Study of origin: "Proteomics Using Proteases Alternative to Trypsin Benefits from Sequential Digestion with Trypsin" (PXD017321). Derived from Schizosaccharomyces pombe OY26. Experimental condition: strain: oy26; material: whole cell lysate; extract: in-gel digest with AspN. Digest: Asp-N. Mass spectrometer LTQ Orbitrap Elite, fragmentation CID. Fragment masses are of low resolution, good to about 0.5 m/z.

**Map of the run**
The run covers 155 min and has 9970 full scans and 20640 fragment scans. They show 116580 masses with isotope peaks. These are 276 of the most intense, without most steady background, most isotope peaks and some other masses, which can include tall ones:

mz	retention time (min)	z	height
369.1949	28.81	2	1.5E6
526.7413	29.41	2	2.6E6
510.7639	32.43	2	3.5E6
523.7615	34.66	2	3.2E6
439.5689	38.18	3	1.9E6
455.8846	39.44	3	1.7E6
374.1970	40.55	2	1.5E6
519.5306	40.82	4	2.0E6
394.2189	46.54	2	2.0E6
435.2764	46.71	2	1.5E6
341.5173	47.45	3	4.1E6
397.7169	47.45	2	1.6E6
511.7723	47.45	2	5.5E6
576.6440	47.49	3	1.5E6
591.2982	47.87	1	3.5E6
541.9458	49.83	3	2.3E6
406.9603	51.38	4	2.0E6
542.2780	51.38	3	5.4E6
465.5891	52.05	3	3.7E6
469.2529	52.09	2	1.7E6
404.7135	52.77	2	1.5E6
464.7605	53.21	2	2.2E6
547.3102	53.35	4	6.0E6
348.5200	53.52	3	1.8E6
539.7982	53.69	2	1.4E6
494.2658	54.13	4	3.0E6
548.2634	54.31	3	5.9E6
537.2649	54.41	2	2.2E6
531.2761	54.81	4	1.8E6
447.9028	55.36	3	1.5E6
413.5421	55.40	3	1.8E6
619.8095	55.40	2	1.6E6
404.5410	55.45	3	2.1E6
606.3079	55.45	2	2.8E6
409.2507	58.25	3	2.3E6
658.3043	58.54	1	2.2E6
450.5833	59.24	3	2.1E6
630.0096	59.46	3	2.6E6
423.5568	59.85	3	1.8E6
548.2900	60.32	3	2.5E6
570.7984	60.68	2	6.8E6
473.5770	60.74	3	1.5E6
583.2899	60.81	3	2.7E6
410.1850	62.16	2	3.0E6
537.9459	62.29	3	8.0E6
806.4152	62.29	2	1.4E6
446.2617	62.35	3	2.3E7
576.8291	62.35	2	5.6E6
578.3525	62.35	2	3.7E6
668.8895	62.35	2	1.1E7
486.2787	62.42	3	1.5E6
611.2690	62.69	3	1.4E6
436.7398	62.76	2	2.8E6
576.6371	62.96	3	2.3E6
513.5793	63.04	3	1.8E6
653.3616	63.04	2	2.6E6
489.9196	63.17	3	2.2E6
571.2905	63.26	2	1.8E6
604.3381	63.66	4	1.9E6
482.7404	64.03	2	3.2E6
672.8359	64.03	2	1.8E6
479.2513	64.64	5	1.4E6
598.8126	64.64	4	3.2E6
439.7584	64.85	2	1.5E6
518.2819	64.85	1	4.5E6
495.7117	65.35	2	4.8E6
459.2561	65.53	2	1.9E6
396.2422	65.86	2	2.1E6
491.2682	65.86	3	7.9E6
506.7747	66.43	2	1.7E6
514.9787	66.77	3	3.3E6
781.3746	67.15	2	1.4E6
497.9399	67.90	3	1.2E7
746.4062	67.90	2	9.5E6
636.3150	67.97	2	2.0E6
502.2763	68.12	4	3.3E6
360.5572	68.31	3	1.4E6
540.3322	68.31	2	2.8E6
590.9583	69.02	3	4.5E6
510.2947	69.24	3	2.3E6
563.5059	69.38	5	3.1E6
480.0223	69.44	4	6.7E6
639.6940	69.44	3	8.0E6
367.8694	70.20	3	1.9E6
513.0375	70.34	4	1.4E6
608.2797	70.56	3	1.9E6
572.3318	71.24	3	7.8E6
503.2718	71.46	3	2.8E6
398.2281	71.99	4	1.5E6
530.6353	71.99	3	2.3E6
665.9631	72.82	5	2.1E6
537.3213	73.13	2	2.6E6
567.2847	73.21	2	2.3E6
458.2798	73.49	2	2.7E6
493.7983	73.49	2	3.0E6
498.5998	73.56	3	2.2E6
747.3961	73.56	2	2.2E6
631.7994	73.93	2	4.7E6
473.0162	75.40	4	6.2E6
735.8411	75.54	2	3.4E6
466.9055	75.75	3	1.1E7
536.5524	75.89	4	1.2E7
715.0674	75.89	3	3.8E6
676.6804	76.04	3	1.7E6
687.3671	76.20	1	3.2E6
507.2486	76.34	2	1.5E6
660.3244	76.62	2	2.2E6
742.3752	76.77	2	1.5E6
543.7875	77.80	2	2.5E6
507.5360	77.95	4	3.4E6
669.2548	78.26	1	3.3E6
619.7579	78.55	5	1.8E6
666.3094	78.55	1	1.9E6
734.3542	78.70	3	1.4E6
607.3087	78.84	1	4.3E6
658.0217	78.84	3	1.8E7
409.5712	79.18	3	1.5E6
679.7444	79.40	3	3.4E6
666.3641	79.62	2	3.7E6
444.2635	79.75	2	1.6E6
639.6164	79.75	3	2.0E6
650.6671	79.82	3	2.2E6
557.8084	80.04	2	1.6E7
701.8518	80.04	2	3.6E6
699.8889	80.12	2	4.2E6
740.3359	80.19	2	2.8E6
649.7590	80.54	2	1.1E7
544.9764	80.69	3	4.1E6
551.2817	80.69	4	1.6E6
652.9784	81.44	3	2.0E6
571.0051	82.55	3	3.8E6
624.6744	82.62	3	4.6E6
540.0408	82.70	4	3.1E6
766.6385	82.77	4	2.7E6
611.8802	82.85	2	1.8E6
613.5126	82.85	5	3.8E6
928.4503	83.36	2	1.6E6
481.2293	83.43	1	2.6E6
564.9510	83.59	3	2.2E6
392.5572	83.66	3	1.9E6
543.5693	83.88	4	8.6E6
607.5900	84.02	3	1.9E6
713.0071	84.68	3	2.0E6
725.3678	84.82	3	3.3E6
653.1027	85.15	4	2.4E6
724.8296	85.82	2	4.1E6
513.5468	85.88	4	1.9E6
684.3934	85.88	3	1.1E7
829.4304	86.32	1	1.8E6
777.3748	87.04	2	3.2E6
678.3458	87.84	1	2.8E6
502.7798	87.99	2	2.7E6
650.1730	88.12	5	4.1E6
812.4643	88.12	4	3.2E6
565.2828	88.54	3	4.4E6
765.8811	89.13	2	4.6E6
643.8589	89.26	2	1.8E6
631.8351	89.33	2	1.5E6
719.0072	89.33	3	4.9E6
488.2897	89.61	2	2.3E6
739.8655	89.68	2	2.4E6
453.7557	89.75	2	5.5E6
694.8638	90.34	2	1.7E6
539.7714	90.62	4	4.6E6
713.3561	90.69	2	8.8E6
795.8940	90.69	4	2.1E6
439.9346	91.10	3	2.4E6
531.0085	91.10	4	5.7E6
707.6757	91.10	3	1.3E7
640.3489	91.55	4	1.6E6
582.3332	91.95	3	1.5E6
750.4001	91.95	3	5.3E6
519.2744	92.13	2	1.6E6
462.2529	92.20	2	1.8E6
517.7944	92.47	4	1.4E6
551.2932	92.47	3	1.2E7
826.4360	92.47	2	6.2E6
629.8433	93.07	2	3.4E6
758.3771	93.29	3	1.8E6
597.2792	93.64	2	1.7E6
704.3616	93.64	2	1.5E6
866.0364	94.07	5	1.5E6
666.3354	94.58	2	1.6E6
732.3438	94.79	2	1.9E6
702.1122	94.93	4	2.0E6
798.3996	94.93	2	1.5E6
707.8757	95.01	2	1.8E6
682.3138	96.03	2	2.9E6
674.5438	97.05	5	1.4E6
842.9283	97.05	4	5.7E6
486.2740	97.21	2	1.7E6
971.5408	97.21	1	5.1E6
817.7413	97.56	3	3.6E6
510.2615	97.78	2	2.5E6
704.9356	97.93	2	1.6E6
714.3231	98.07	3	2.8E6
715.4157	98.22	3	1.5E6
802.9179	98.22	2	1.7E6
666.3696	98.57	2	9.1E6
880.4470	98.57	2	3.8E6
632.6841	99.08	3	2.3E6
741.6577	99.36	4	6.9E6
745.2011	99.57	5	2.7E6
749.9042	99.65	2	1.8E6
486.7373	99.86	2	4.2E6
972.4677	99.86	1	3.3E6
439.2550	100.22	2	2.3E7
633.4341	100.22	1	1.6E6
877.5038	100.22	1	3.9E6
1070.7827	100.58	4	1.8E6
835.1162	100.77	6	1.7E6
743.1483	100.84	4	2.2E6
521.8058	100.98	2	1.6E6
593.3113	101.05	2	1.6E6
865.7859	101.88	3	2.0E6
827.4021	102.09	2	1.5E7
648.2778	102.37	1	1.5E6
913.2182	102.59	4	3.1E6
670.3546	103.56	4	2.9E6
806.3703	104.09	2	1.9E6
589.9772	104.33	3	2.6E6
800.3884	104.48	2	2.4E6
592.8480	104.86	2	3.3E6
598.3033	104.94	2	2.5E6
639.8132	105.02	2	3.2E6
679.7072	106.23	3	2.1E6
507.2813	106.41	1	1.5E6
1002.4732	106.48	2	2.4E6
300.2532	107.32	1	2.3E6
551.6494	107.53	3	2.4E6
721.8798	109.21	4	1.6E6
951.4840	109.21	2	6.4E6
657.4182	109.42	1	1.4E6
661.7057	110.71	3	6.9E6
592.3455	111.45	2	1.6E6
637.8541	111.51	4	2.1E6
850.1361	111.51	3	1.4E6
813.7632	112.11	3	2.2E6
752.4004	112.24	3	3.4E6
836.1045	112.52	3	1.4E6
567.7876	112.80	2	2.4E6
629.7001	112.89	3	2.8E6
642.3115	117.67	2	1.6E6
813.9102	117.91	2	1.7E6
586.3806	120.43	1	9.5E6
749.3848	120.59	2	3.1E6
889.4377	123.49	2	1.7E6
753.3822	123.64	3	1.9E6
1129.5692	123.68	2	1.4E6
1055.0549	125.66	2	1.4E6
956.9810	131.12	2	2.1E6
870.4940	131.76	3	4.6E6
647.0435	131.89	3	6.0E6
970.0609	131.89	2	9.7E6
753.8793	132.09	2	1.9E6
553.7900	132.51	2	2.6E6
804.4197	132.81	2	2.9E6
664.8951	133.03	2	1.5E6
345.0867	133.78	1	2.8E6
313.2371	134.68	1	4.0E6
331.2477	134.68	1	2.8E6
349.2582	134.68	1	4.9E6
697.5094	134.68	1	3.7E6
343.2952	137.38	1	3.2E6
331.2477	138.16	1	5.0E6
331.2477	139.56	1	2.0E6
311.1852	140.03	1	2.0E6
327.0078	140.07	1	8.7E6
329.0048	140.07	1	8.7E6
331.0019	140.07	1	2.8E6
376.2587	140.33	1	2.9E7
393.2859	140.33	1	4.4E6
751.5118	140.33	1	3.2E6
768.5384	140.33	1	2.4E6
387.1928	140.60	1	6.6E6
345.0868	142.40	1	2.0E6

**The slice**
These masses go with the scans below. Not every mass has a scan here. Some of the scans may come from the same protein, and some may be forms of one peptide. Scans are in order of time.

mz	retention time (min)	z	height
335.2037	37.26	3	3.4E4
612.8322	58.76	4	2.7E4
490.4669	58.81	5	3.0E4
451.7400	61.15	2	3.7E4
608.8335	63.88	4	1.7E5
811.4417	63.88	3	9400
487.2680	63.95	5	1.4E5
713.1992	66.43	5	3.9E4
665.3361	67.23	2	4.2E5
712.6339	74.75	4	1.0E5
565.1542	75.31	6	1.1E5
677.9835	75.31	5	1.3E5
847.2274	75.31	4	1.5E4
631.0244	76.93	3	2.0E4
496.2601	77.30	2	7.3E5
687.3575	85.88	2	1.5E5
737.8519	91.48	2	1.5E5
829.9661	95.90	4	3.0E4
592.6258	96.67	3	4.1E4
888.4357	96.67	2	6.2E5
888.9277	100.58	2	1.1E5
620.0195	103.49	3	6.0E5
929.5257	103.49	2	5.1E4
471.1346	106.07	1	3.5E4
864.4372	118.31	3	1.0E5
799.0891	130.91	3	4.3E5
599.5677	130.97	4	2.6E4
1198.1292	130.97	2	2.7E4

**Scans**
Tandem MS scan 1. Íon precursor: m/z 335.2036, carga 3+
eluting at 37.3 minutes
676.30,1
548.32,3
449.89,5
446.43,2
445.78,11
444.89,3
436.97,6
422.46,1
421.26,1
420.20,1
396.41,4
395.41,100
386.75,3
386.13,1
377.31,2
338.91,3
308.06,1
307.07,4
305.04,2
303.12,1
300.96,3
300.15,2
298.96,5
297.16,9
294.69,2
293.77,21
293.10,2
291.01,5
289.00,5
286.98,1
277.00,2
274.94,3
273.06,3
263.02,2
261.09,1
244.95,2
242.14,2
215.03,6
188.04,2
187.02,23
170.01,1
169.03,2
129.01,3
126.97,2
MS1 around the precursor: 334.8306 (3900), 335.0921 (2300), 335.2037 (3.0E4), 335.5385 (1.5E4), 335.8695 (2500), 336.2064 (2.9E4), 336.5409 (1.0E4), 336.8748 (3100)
ID: DVLKKC[Carbamidomethyl]KI
Confidence: 0.99
From: Dihydroorotate dehydrogenase (quinone), mitochondrial (ura3, P32747)
Ions assigned: a2 (187.02), b2 (215.03), y4^2+ (274.94), y7^3+ (297.16), y5^2+ (338.91), y6^2+ (395.41), b7^2+ (436.97), y7^2+ (444.89), y4 (548.32)

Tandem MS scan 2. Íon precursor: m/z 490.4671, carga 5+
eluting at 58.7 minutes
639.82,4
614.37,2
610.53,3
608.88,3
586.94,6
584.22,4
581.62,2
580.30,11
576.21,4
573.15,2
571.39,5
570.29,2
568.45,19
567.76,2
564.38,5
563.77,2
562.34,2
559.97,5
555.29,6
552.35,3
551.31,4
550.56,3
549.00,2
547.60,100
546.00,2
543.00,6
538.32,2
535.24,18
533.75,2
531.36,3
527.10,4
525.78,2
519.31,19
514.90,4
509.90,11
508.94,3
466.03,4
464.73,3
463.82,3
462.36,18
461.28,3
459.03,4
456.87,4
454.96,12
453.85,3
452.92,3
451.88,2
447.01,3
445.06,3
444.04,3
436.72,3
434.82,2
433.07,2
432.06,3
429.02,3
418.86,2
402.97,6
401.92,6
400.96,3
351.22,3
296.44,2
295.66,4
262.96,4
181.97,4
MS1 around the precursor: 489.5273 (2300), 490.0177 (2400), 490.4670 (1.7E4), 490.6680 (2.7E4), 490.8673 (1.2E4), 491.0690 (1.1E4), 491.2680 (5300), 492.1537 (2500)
ID: DM[Oxidation]LRSQVARQTELGKEAKKIM
Confidence: 0.90
Close rivals: DMLRSQVARQTELGKEAKKIM[Oxidation] - 0.10
These differ only in where the modification sits.
From: Adenylate kinase (adk1, P33075)
Ions assigned (first sequence): y4 (519.31), y14^3+ (535.24), y15^3+ (568.45)

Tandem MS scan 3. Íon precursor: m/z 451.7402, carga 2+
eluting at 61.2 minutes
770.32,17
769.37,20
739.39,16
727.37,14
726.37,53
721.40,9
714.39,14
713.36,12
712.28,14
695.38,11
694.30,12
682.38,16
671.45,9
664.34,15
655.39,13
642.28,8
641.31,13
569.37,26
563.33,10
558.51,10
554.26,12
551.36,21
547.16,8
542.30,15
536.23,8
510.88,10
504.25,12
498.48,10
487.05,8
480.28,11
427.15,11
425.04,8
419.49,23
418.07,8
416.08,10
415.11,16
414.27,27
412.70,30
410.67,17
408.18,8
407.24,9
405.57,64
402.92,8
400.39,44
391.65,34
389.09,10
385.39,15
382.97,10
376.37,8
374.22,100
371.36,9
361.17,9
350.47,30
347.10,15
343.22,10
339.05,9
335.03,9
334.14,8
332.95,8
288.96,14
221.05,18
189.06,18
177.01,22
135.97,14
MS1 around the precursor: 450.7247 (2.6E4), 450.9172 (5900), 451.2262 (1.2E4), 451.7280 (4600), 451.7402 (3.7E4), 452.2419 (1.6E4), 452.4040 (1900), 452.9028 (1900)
ID: YGIAHLATG
Confidence: 0.99
From: Adenylate kinase (adk1, P33075)
Ions assigned: y2 (177.01), b2 (221.05), y7-H2O^2+ (332.95), b3 (334.14), y4-H2O (343.22), y4 (361.17), y5-H2O (480.28), b5 (542.30), y6 (569.37), b6 (655.39), y7-H2O (664.34), y7 (682.38), y8-H2O (721.40), b7 (726.37), b7 isotope (727.37), y8 (739.39)

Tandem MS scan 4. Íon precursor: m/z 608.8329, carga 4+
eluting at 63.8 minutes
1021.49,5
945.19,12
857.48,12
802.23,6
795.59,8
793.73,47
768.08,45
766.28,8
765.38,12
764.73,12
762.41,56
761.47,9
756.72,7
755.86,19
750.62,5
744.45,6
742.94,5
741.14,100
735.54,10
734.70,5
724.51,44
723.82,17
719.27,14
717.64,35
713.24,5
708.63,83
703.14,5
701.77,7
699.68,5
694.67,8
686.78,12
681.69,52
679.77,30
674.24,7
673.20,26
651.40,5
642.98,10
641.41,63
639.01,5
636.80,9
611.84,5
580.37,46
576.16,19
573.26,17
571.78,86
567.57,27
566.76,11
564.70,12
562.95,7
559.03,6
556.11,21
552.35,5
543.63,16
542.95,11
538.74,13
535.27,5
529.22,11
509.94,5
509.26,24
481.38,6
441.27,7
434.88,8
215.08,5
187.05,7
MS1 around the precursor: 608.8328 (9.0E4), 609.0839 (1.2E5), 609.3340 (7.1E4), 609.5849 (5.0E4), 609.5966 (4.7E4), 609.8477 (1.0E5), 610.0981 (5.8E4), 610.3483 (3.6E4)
ID: DMLRSQVARQTELGKEAKKIM
Confidence: 0.99
From: Adenylate kinase (adk1, P33075)
Ions assigned: y9^2+ (509.26), y5-NH3 (573.26), b18^3+ (681.69), b12^2+ (708.63), y6 (719.27), b19^3+ (724.51), b13-H2O^2+ or b20-H2O^3+ (755.86), b13^2+ (765.38), b14^2+ (793.73), b15^2+ (857.48), b18^2+ (1021.49)

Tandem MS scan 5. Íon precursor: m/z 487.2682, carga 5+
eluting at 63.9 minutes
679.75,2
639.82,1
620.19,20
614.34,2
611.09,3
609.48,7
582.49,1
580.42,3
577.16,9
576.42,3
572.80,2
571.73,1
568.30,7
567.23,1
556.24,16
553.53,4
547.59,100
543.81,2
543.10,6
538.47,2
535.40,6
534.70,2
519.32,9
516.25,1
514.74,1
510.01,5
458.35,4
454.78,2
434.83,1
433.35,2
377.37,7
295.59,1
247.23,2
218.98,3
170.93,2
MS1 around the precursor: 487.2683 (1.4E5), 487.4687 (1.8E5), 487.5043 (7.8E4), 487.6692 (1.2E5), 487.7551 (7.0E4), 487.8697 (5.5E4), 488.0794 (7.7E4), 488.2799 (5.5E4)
ID: DMLRSQVARQTELGKEAKKIM
Confidence: 0.90
From: Adenylate kinase (adk1, P33075)
Ions assigned: a2 (218.98), y4 (519.32)

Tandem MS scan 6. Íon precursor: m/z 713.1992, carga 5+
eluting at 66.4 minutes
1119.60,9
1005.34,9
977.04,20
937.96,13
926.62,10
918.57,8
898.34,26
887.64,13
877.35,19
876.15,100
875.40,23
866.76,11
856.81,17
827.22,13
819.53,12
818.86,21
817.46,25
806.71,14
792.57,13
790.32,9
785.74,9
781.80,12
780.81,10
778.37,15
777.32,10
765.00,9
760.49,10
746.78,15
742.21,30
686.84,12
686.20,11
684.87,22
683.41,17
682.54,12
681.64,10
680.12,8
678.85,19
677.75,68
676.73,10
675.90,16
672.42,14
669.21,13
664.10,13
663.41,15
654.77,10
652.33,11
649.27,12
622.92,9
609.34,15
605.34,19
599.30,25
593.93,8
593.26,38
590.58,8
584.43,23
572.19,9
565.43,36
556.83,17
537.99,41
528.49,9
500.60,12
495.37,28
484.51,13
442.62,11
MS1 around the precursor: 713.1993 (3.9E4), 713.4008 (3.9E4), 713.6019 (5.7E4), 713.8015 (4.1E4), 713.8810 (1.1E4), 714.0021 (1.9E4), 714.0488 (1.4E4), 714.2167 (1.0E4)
ID: DALRKRLVTYHEQTTPVVEFYKKKGKWAAV
Confidence: 0.90
From: Adenylate kinase (adk1, P33075)
Ions assigned: b5 (584.43), b11^2+ (677.75), b12^2+ (742.21), y8 (887.64), b17^2+ (1005.34)

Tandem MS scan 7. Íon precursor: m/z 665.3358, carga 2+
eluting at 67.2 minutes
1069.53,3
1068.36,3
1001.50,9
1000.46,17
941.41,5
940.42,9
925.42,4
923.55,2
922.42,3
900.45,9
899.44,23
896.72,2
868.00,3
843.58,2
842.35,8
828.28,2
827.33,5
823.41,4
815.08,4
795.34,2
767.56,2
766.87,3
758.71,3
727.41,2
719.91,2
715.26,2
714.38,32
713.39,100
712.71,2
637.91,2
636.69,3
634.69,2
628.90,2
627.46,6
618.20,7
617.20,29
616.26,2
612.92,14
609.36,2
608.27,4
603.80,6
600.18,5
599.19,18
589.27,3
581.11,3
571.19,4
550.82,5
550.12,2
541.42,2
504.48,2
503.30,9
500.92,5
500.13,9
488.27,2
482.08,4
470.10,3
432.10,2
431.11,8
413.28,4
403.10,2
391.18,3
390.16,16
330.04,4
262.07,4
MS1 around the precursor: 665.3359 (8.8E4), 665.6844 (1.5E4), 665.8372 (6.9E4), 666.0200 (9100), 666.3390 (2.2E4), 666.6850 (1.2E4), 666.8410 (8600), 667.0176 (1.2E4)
ID: DDVTGEPLIQRS
Confidence: 0.99
From: Adenylate kinase (adk1, P33075)
Ions assigned: y2 (262.07), b3 (330.04), y3 (390.16), y3 isotope (391.18), a4 (403.10), b4 (431.11), b4 isotope (432.10), b5-H2O (470.10), b5 (488.27), y4 (503.30), y4 isotope (504.48), b6-H2O (599.19), b6-H2O isotope (600.18), b11^2+ (612.92), y5 (616.26), b6 (617.20), b6 isotope (618.20), y6 (713.39), y6 isotope (714.38), b8 (827.33), b8 isotope (828.28), y7 (842.35), y8 (899.44), y8 isotope (900.45), b9-H2O (922.42), b9-H2O isotope (923.55), b9 (940.42), b9 isotope (941.41), y9 (1000.46), y9 isotope (1001.50)

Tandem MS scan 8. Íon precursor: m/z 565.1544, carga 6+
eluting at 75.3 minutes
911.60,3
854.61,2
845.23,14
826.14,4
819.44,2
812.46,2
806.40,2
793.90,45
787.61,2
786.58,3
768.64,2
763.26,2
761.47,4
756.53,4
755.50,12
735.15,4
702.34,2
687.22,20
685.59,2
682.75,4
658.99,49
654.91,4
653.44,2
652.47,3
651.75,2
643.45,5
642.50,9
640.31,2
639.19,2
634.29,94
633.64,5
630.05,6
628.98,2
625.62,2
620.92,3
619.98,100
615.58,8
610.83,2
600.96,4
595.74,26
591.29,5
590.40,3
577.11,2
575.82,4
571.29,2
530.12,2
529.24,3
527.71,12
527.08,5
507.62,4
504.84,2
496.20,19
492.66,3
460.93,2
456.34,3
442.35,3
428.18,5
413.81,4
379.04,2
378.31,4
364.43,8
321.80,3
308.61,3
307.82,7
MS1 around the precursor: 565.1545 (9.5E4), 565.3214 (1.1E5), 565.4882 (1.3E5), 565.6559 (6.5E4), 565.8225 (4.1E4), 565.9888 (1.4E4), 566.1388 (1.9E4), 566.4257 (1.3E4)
ID: AGMRLILVGPPGAGKGTQAPNIQKKYGIAHLATG
Confidence: 0.90
From: Adenylate kinase (adk1, P33075)
Ions assigned: b5 (529.24), b6 (642.50), b7 (755.50), b7 isotope (756.53), y24^3+ (793.90), y26^3+ (845.23), b8 (854.61), b9 (911.60)

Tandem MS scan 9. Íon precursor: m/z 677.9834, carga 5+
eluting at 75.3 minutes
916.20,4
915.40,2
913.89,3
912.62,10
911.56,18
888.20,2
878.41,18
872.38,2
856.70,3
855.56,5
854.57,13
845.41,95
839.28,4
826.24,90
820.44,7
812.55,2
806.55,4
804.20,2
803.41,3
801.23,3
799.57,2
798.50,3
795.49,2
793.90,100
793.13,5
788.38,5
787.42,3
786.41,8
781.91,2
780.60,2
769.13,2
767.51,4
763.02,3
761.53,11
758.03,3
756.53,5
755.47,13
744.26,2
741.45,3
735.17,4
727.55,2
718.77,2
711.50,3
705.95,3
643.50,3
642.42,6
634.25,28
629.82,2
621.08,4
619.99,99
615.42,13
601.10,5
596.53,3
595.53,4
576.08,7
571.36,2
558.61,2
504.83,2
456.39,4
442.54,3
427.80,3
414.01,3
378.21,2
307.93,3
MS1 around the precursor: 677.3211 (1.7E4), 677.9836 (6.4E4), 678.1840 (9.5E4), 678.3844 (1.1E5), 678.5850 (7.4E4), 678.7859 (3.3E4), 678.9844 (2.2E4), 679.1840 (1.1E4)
Same neutral mass as scan 8, at another charge and at about the same time. Shared peaks include scan 8's b6, b7, b8, b9 and y24^3+.
ID: AGMRLILVGPPGAGKGTQAPNIQKKYGIAHLATG
Confidence: 0.90
From: Adenylate kinase (adk1, P33075)
Ions assigned: b6 (642.42), b6 isotope (643.50), b7 (755.47), b7 isotope (756.53), y23^3+ (761.53), y24^3+ (793.90), y25^3+ (826.24), b8 (854.57), b8 isotope (855.56), b9 (911.56), b9 isotope (912.62)

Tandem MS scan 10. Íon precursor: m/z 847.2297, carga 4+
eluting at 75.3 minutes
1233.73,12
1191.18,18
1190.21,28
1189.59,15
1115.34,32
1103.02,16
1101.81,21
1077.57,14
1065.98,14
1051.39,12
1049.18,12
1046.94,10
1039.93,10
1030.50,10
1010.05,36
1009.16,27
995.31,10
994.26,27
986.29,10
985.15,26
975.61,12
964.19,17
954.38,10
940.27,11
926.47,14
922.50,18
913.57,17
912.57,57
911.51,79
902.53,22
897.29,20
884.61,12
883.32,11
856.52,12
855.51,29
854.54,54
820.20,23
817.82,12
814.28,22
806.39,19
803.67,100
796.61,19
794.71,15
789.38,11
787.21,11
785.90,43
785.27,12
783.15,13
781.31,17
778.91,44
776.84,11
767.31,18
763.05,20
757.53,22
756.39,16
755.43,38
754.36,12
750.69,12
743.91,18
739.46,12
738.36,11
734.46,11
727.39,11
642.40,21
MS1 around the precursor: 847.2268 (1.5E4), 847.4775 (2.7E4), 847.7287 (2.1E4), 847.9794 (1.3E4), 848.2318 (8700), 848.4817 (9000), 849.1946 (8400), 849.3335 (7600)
Same neutral mass as scan 8, at another charge and at about the same time. Shared peaks include scan 8's b6, b7, b8 and b9.
ID: AGMRLILVGPPGAGKGTQAPNIQKKYGIAHLATG
Confidence: 0.99
From: Adenylate kinase (adk1, P33075)
Ions assigned: b6 (642.40), y8 (739.46), b7 (755.43), b7 isotope (756.39), b8 (854.54), b8 isotope (855.51), y9 (902.53), b9 (911.51), b9 isotope (912.57), b21^2+ (994.26), y10 (1030.50), y24^2+ (1189.59), b13 (1233.73)

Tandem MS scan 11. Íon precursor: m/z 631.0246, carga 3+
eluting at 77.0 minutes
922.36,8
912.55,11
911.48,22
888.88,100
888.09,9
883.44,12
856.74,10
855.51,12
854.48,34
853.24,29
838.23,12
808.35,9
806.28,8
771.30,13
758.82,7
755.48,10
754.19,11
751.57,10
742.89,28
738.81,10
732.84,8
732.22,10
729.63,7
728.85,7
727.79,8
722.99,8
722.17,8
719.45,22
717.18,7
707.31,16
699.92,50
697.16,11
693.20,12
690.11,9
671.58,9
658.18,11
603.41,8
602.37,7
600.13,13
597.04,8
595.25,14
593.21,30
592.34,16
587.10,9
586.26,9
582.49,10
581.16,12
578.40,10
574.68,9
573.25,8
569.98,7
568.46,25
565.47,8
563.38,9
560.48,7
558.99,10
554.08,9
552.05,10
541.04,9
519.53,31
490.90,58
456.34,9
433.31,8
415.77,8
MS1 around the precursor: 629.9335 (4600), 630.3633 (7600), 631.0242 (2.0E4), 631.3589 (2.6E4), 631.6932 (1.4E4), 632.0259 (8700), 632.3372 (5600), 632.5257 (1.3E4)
Relative to scan 9, this peptide measures about 1494.83 Da lighter. The peaks in common include scan 9's b7, b8 and b9.
ID: AGMRLILVGPPGAGKGTQAP
Confidence: 0.99
From: Adenylate kinase (adk1, P33075)
Ions assigned: y11^2+ (490.90), y12^2+ (519.53), y7 (658.18), b7 (755.48), b18^2+ (853.24), b8 (854.48), b8 isotope (855.51), y10 (883.44), b19^2+ (888.88), b9 (911.48), b9 isotope (912.55)

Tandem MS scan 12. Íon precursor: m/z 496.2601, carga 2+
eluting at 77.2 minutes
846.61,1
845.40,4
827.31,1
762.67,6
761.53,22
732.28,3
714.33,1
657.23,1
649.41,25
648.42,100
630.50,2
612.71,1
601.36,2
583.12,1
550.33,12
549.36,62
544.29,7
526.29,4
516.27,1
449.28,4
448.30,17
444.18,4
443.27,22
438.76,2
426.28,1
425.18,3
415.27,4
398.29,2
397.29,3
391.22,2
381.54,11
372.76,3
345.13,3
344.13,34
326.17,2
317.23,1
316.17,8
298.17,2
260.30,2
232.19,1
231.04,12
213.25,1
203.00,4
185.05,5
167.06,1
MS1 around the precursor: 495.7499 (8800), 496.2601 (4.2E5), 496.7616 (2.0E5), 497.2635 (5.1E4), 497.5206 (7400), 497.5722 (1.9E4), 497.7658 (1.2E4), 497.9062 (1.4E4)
ID: DDIVTGMIK
Confidence: 0.99
From: Adenylate kinase (adk1, P33075)
Ions assigned: a2 (203.00), b2 (231.04), y2 (260.30), a3 (316.17), b3 (344.13), y7^2+ (381.54), a4 (415.27), b4-H2O (425.18), b4-H2O isotope (426.28), b4 (443.27), b4 isotope (444.18), y4 (448.30), y4 isotope (449.28), b5-H2O (526.29), b5 (544.29), y5 (549.36), y5 isotope (550.33), b6 (601.36), y6 (648.42), y6 isotope (649.41), b7 (732.28), y7 (761.53), y7 isotope (762.67), b8 (845.40)

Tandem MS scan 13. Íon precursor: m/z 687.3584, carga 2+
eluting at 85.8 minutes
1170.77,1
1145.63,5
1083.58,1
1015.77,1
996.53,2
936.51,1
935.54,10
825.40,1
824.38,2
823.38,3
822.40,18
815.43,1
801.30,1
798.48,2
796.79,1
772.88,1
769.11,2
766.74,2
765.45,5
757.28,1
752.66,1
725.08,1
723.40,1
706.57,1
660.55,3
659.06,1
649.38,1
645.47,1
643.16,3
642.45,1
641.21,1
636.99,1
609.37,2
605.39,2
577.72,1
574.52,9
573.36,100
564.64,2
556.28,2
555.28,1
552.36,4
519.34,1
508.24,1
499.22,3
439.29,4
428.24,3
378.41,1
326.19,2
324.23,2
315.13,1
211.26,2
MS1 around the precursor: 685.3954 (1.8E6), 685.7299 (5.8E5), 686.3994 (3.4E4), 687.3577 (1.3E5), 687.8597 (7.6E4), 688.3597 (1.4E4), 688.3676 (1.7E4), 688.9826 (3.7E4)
ID: DIPIIGC[Carbamidomethyl]GGISSGK
Confidence: 0.99
From: Dihydroorotate dehydrogenase (quinone), mitochondrial (ura3, P32747)
Ions assigned: b4 (439.29), b5 (552.36), y12^2+ (573.36), y8 (765.45), y9 (822.40), y9 isotope (823.38), y10 (935.54), y10 isotope (936.51), b10 (996.53), y12 (1145.63)

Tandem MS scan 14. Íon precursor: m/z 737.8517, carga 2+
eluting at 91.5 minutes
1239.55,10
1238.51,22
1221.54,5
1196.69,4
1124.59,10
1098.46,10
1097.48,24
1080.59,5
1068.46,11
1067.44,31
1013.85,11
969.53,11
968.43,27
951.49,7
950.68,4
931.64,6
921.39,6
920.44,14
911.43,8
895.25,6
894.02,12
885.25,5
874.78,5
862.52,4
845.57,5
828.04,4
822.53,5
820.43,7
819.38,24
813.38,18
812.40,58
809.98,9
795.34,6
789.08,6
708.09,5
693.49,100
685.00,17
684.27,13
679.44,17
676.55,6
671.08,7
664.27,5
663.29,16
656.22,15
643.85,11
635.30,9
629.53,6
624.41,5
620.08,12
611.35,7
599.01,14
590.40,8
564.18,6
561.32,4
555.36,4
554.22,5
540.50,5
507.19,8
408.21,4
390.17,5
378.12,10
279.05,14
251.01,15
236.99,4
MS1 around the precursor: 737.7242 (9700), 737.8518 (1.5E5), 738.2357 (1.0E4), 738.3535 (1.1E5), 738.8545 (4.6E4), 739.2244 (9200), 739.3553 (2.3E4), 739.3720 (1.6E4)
ID: DYVEGVRTFGNFA
Confidence: 0.99
From: Dihydroorotate dehydrogenase (quinone), mitochondrial (ura3, P32747)
Ions assigned: y2 (236.99), a2 (251.01), b2 (279.05), b3 (378.12), y4-H2O (390.17), y4 (408.21), b4 (507.19), b5 (564.18), y11^2+ (599.01), a6 (635.30), y6 (656.22), b6 (663.29), b6 isotope (664.27), b12^2+ (693.49), y7-NH3 (795.34), y7 (812.40), y7 isotope (813.38), b7 (819.38), b7 isotope (820.43), y8 (911.43), b8 (920.44), b8 isotope (921.39), y9-NH3 (951.49), y9 (968.43), y9 isotope (969.53), b9 (1067.44), b9 isotope (1068.46), y10 (1097.48), y10 isotope (1098.46), b10 (1124.59), y11 (1196.69), b11-NH3 (1221.54), b11 (1238.51), b11 isotope (1239.55)

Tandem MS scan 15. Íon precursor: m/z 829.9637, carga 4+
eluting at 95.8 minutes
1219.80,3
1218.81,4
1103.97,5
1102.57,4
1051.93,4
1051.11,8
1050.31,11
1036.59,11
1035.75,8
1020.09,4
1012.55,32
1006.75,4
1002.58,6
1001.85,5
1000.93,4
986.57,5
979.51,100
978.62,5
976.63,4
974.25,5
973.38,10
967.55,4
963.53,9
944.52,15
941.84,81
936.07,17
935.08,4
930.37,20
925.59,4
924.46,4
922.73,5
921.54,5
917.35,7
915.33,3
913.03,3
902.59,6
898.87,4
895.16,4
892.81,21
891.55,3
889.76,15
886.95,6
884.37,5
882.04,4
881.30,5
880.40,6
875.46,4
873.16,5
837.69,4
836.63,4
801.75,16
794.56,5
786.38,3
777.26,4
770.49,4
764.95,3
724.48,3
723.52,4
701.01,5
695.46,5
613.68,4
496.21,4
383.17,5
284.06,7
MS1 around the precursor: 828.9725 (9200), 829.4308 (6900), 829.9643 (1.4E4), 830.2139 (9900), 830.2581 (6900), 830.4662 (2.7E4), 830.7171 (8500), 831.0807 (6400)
ID: DPAVLGVPRSLIPNKFLGINLGKNKNGNEIE
Confidence: 0.90
From: Dihydroorotate dehydrogenase (quinone), mitochondrial (ura3, P32747)
Ions assigned: b3 (284.06), b4 (383.17), b5 (496.21), y7-NH3 (786.38), y8 (917.35), y17^2+ (944.52), y27-NH3^3+ or y27-H2O^3+ (973.38), y19^2+ (1050.31), y10 (1102.57), b12 (1218.81), b12 isotope (1219.80)

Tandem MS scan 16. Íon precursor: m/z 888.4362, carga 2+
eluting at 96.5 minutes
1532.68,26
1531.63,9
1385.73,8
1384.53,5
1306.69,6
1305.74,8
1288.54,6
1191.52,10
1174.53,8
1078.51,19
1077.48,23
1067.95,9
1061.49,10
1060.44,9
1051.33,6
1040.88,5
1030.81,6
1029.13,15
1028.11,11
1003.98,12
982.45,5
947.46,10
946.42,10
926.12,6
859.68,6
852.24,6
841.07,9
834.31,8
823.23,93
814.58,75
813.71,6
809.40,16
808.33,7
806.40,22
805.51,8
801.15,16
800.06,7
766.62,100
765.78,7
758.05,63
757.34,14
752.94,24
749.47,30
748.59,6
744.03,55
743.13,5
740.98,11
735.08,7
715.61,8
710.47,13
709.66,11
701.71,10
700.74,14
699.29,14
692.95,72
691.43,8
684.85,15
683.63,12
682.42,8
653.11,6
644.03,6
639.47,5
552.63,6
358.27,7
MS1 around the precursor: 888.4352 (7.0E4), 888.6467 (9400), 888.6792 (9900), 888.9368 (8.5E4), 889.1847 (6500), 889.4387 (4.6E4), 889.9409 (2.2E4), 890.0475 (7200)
ID: DEILNNPEC[Carbamidomethyl]KNGFIL
Confidence: 0.99
From: Adenylate kinase (adk1, P33075)
Ions assigned: b3 (358.27), b6-NH3 (682.42), y6 (691.43), b12^2+ (692.95), b6 (699.29), y13^2+ or b13^2+ (766.62), b14^2+ (823.23), y7-NH3 (834.31), y9-NH3 (1060.44), y9 (1077.48), y9 isotope (1078.51), y10-NH3 (1174.53), y10 (1191.52), y11-NH3 (1288.54), y11 (1305.74), y11 isotope (1306.69), b12 (1384.53), b13 or y13 (1531.63)

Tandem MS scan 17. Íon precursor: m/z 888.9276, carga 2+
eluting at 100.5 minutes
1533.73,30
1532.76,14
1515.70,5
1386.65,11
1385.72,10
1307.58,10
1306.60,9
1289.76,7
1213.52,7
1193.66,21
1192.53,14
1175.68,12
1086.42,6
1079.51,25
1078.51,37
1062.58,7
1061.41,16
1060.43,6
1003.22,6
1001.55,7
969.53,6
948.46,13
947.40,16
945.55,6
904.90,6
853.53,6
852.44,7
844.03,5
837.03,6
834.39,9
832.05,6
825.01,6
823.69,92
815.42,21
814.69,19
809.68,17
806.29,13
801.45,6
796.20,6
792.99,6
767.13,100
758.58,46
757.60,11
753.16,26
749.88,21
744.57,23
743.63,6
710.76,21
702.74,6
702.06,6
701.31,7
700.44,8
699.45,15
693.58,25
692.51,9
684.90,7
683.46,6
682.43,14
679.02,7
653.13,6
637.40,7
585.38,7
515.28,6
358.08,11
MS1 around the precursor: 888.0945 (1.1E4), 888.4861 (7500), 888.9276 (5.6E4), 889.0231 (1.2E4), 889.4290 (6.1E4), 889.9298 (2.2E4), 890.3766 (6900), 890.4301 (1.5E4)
Against scan 16, the neutral mass is about 0.98 Da heavier. Recurring here: scan 16's b3, b6 and b14^2+.
ID: DEILNNPEC[Carbamidomethyl]KN[Deamidated]GFIL
Confidence: 0.95
From: Adenylate kinase (adk1, P33075)
Ions assigned: b3 (358.08), b5 (585.38), b6-NH3 (682.43), b6-NH3 isotope (683.46), y6 (692.51), b12^2+ (693.58), b6 (699.45), b6 isotope (700.44), y13^2+ or b13^2+ (767.13), b14^2+ (823.69), y7-H2O (834.39), y7 (852.44), y9-H2O (1060.43), y9-NH3 (1061.41), y9-NH3 isotope (1062.58), y9 (1078.51), y9 isotope (1079.51), y10 (1192.53), b10 (1213.52), y11 (1306.60), b12 (1385.72), b12 isotope (1386.65), y13 (1532.76)

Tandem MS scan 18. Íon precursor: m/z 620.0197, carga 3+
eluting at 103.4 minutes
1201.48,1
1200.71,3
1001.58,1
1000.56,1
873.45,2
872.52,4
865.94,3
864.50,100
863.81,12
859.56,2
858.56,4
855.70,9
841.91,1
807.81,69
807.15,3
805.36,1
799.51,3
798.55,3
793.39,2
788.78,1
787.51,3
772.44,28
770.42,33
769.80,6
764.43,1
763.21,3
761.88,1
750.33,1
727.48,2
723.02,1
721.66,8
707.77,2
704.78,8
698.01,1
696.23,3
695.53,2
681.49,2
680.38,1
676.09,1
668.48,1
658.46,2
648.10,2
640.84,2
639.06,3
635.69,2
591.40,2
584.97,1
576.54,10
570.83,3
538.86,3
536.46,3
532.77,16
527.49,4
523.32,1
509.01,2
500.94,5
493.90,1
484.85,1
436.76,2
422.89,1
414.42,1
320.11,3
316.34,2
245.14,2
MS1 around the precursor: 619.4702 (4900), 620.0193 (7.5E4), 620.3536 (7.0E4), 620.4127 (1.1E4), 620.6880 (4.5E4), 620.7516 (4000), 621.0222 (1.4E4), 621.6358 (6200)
ID: DGFPRTVVQAEKLTALL
Confidence: 0.99
From: Adenylate kinase (adk1, P33075)
Ions assigned: y2 (245.14), b3 (320.11), b9^2+ (500.94), b10-H2O^2+ (527.49), b15-H2O^3+ (532.77), b10^2+ (536.46), b16^3+ (576.54), y6 (658.46), y13^2+ or b13^2+ (721.66), y14^2+ (770.42), y7 (787.51), b15-H2O^2+ (798.55), b15^2+ (807.81), y8 (858.56), y8 isotope (859.56), b16^2+ or y16-NH3^2+ (863.81), b8 (872.52), b8 isotope (873.45), b9 (1000.56), b9 isotope (1001.58), b11 (1200.71)

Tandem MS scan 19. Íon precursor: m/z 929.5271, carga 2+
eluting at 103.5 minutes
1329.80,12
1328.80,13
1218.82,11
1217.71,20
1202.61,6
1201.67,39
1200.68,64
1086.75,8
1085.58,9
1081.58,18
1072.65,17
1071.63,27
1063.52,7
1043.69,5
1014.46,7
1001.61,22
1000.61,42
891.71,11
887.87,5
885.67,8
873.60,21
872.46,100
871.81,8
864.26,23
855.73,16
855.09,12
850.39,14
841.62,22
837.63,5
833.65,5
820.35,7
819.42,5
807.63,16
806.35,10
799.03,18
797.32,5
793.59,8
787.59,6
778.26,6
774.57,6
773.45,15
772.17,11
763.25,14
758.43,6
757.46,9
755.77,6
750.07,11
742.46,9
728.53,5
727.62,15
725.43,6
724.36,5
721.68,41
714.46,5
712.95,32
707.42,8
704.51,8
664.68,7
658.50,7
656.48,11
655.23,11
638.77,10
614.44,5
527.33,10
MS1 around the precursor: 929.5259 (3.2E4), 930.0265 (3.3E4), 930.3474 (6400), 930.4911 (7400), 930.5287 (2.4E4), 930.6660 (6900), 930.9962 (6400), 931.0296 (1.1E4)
The same neutral mass as scan 18, in a different charge state and at about the same time. The peaks in common include that scan's b8, b9, b11, b15^2+, y6 and y7.
ID: DGFPRTVVQAEKLTALL
Confidence: 0.99
From: Adenylate kinase (adk1, P33075)
Ions assigned: y6 (658.50), y13^2+ or b13^2+ (721.68), b14^2+ (772.17), b7 (773.45), b7 isotope (774.57), y7 (787.59), b15^2+ (807.63), b8 (872.46), b8 isotope (873.60), b9 (1000.61), b9 isotope (1001.61), a10 (1043.69), b10 (1071.63), b10 isotope (1072.65), y10 (1085.58), b11 (1200.68), b11 isotope (1201.67), b12 (1328.80), b12 isotope (1329.80)

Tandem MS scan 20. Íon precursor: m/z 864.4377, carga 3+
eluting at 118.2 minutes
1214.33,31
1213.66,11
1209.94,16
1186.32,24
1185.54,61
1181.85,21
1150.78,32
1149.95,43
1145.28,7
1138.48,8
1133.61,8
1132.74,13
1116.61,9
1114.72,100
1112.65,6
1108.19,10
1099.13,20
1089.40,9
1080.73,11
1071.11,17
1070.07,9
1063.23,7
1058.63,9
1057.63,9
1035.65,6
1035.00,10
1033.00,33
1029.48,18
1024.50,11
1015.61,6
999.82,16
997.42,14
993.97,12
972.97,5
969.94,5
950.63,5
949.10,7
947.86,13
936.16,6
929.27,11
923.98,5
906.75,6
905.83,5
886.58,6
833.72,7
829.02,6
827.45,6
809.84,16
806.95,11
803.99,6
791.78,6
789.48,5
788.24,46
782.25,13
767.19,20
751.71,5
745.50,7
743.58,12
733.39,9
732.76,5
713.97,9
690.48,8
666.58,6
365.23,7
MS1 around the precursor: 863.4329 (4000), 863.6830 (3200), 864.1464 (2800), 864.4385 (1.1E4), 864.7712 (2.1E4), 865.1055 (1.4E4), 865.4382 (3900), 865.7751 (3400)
ID: DDPSLAVEVWGKKFC[Carbamidomethyl]NPIGLAAGF
Confidence: 0.99
From: Dihydroorotate dehydrogenase (quinone), mitochondrial (ura3, P32747)
Ions assigned: y4 (365.23), y8 (745.50), y22^3+ (788.24), b8 (827.45), y15^2+ (833.72), b16^2+ (923.98), y17^2+ (947.86), y18^2+ (997.42), b18^2+ (1029.48), y19^2+ (1033.00), b19^2+ (1057.63), y20^2+ (1089.40), b10 (1112.65), y21^2+ (1132.74), b21^2+ (1149.95), b22^2+ (1185.54), b23^2+ (1213.66)

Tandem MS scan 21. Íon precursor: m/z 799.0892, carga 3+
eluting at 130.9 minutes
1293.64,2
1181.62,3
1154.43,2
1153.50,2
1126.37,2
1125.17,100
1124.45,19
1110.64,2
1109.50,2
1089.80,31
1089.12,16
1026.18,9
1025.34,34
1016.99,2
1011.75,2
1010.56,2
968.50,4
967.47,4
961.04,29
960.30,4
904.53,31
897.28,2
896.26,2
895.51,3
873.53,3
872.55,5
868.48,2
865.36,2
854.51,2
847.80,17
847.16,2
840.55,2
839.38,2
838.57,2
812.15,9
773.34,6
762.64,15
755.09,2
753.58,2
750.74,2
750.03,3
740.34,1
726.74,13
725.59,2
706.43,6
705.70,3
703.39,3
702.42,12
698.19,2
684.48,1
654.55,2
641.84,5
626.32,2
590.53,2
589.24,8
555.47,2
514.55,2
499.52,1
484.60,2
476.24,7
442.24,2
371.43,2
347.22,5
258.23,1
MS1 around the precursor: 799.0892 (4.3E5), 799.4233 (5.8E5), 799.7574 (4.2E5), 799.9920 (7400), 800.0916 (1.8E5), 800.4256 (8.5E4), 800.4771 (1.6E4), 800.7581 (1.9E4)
ID: DAAQKPEQVWEQIVAILEKAE
Confidence: 0.99
From: Adenylate kinase (adk1, P33075)
Ions assigned: y3 (347.22), y4 (476.24), y5 (589.24), b11^2+ (641.84), y6 (702.42), y6 isotope (703.39), b19^3+ (726.74), b13^2+ (762.64), y7 (773.34), b14^2+ (812.15), b15-H2O^2+ (838.57), b15^2+ (847.80), y8-H2O (854.51), y8 (872.55), y8 isotope (873.53), b9 (967.47), b18^2+ (1025.34), b19^2+ (1089.12), b20^2+ (1124.45)

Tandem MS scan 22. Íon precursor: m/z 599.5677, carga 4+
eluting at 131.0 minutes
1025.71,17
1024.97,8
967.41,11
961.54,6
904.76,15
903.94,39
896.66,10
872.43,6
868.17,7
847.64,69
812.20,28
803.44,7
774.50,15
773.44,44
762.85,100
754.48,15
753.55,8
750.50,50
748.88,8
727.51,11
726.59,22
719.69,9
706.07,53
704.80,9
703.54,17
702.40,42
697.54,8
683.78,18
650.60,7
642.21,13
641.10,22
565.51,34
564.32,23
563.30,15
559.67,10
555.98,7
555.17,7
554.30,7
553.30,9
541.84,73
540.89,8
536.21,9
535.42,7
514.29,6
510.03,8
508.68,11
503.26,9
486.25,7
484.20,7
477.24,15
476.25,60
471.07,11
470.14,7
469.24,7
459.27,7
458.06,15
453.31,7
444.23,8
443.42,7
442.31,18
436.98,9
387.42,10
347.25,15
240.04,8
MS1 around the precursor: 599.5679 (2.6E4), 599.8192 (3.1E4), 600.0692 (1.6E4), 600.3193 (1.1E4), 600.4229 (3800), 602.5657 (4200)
The same neutral mass as scan 21, in a different charge state and at about the same time. The peaks in common include scan 21's b15^2+, b18^2+, b19^3+, y3, y4, y6, y7 and y8.
ID: DAAQKPEQVWEQIVAILEKAE
Confidence: 0.99
From: Adenylate kinase (adk1, P33075)
Ions assigned: b3-H2O (240.04), y3 (347.25), y7^2+ (387.42), y8^2+ (436.98), y4 (476.25), y4 isotope (477.24), a5 (486.25), b5 (514.29), y6 (702.40), y6 isotope (703.54), b12^2+ (706.07), b19^3+ (726.59), b20^3+ (750.50), b13-H2O^2+ (753.55), b13^2+ (762.85), y7 (773.44), y7 isotope (774.50), b14^2+ (812.20), b15^2+ (847.64), y8 (872.43), b16^2+ (903.94), b9 (967.41), b18^2+ (1024.97)

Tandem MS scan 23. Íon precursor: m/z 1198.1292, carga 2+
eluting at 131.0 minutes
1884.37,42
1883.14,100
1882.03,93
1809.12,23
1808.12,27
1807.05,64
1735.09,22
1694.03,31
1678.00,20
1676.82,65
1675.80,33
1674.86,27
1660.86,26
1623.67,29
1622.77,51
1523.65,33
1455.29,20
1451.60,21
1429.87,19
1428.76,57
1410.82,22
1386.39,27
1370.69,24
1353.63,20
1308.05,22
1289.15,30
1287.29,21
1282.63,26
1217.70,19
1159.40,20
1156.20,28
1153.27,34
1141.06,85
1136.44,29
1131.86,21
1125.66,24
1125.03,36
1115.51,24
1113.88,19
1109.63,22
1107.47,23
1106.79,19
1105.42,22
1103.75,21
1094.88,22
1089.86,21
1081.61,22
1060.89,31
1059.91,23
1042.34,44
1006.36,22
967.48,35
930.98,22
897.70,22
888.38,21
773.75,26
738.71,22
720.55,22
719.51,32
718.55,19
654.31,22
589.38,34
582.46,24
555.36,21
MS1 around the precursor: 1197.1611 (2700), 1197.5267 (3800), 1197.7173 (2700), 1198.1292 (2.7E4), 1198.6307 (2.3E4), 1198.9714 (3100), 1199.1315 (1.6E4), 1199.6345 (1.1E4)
ID: DAAQKPEQVWEQIVAILEKAE
Confidence: 0.99
From: Adenylate kinase (adk1, P33075)
Ions assigned: y5 (589.38), b9 (967.48), y19^2+ (1105.42), y10 (1113.88), b10-NH3 (1136.44), y20^2+ (1141.06), b11 (1282.63), b12 or y12-H2O (1410.82), y12 (1428.76), y12 isotope (1429.87), b13 (1523.65), b14 (1622.77), b14 isotope (1623.67), b15-H2O (1675.80), b15-NH3 (1676.82), b15-NH3 isotope (1678.00), b15 (1694.03), b16 (1807.05), b16 isotope (1808.12), y16 (1882.03), y16 isotope (1883.14)

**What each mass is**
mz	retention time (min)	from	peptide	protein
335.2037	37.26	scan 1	DVLKKC[Carbamidomethyl]KI	ura3
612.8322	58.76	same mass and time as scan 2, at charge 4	DM[Oxidation]LRSQVARQTELGKEAKKIM (site uncertain)	adk1
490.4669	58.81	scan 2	DM[Oxidation]LRSQVARQTELGKEAKKIM (site uncertain)	adk1
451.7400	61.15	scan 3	YGIAHLATG	adk1
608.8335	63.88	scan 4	DMLRSQVARQTELGKEAKKIM	adk1
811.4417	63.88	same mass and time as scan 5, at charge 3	DMLRSQVARQTELGKEAKKIM	adk1
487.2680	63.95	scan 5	DMLRSQVARQTELGKEAKKIM	adk1
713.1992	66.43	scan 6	DALRKRLVTYHEQTTPVVEFYKKKGKWAAV	adk1
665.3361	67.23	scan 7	DDVTGEPLIQRS	adk1
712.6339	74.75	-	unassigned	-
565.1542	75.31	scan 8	AGMRLILVGPPGAGKGTQAPNIQKKYGIAHLATG	adk1
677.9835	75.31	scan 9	AGMRLILVGPPGAGKGTQAPNIQKKYGIAHLATG	adk1
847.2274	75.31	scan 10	AGMRLILVGPPGAGKGTQAPNIQKKYGIAHLATG	adk1
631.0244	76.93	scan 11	AGMRLILVGPPGAGKGTQAP	adk1
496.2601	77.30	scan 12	DDIVTGMIK	adk1
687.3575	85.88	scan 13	DIPIIGC[Carbamidomethyl]GGISSGK	ura3
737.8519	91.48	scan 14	DYVEGVRTFGNFA	ura3
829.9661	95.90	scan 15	DPAVLGVPRSLIPNKFLGINLGKNKNGNEIE	ura3
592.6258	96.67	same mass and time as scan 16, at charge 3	DEILNNPEC[Carbamidomethyl]KNGFIL	adk1
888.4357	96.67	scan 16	DEILNNPEC[Carbamidomethyl]KNGFIL	adk1
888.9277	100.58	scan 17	DEILNNPEC[Carbamidomethyl]KN[Deamidated]GFIL	adk1
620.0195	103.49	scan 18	DGFPRTVVQAEKLTALL	adk1
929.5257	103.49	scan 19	DGFPRTVVQAEKLTALL	adk1
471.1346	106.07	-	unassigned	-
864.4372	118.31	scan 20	DDPSLAVEVWGKKFC[Carbamidomethyl]NPIGLAAGF	ura3
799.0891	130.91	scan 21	DAAQKPEQVWEQIVAILEKAE	adk1
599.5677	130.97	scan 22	DAAQKPEQVWEQIVAILEKAE	adk1
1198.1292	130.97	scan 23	DAAQKPEQVWEQIVAILEKAE	adk1

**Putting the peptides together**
- Scans 1, 13, 14, 15 and 20: 5 peptides of Dihydroorotate dehydrogenase (quinone), mitochondrial (ura3, P32747). These scans cover residues 101-124, 215-258, 321-328 and 379-392 of its 443 residues.
- Scans 2, 3, 4, 5, 6, 7, 8, 9, 10, 11, 12, 16, 17, 18, 19, 21, 22 and 23: 10 peptides of Adenylate kinase (adk1, P33075). These scans cover residues 2-56, 64-104, 154-165 and 170-220 of its 220 residues.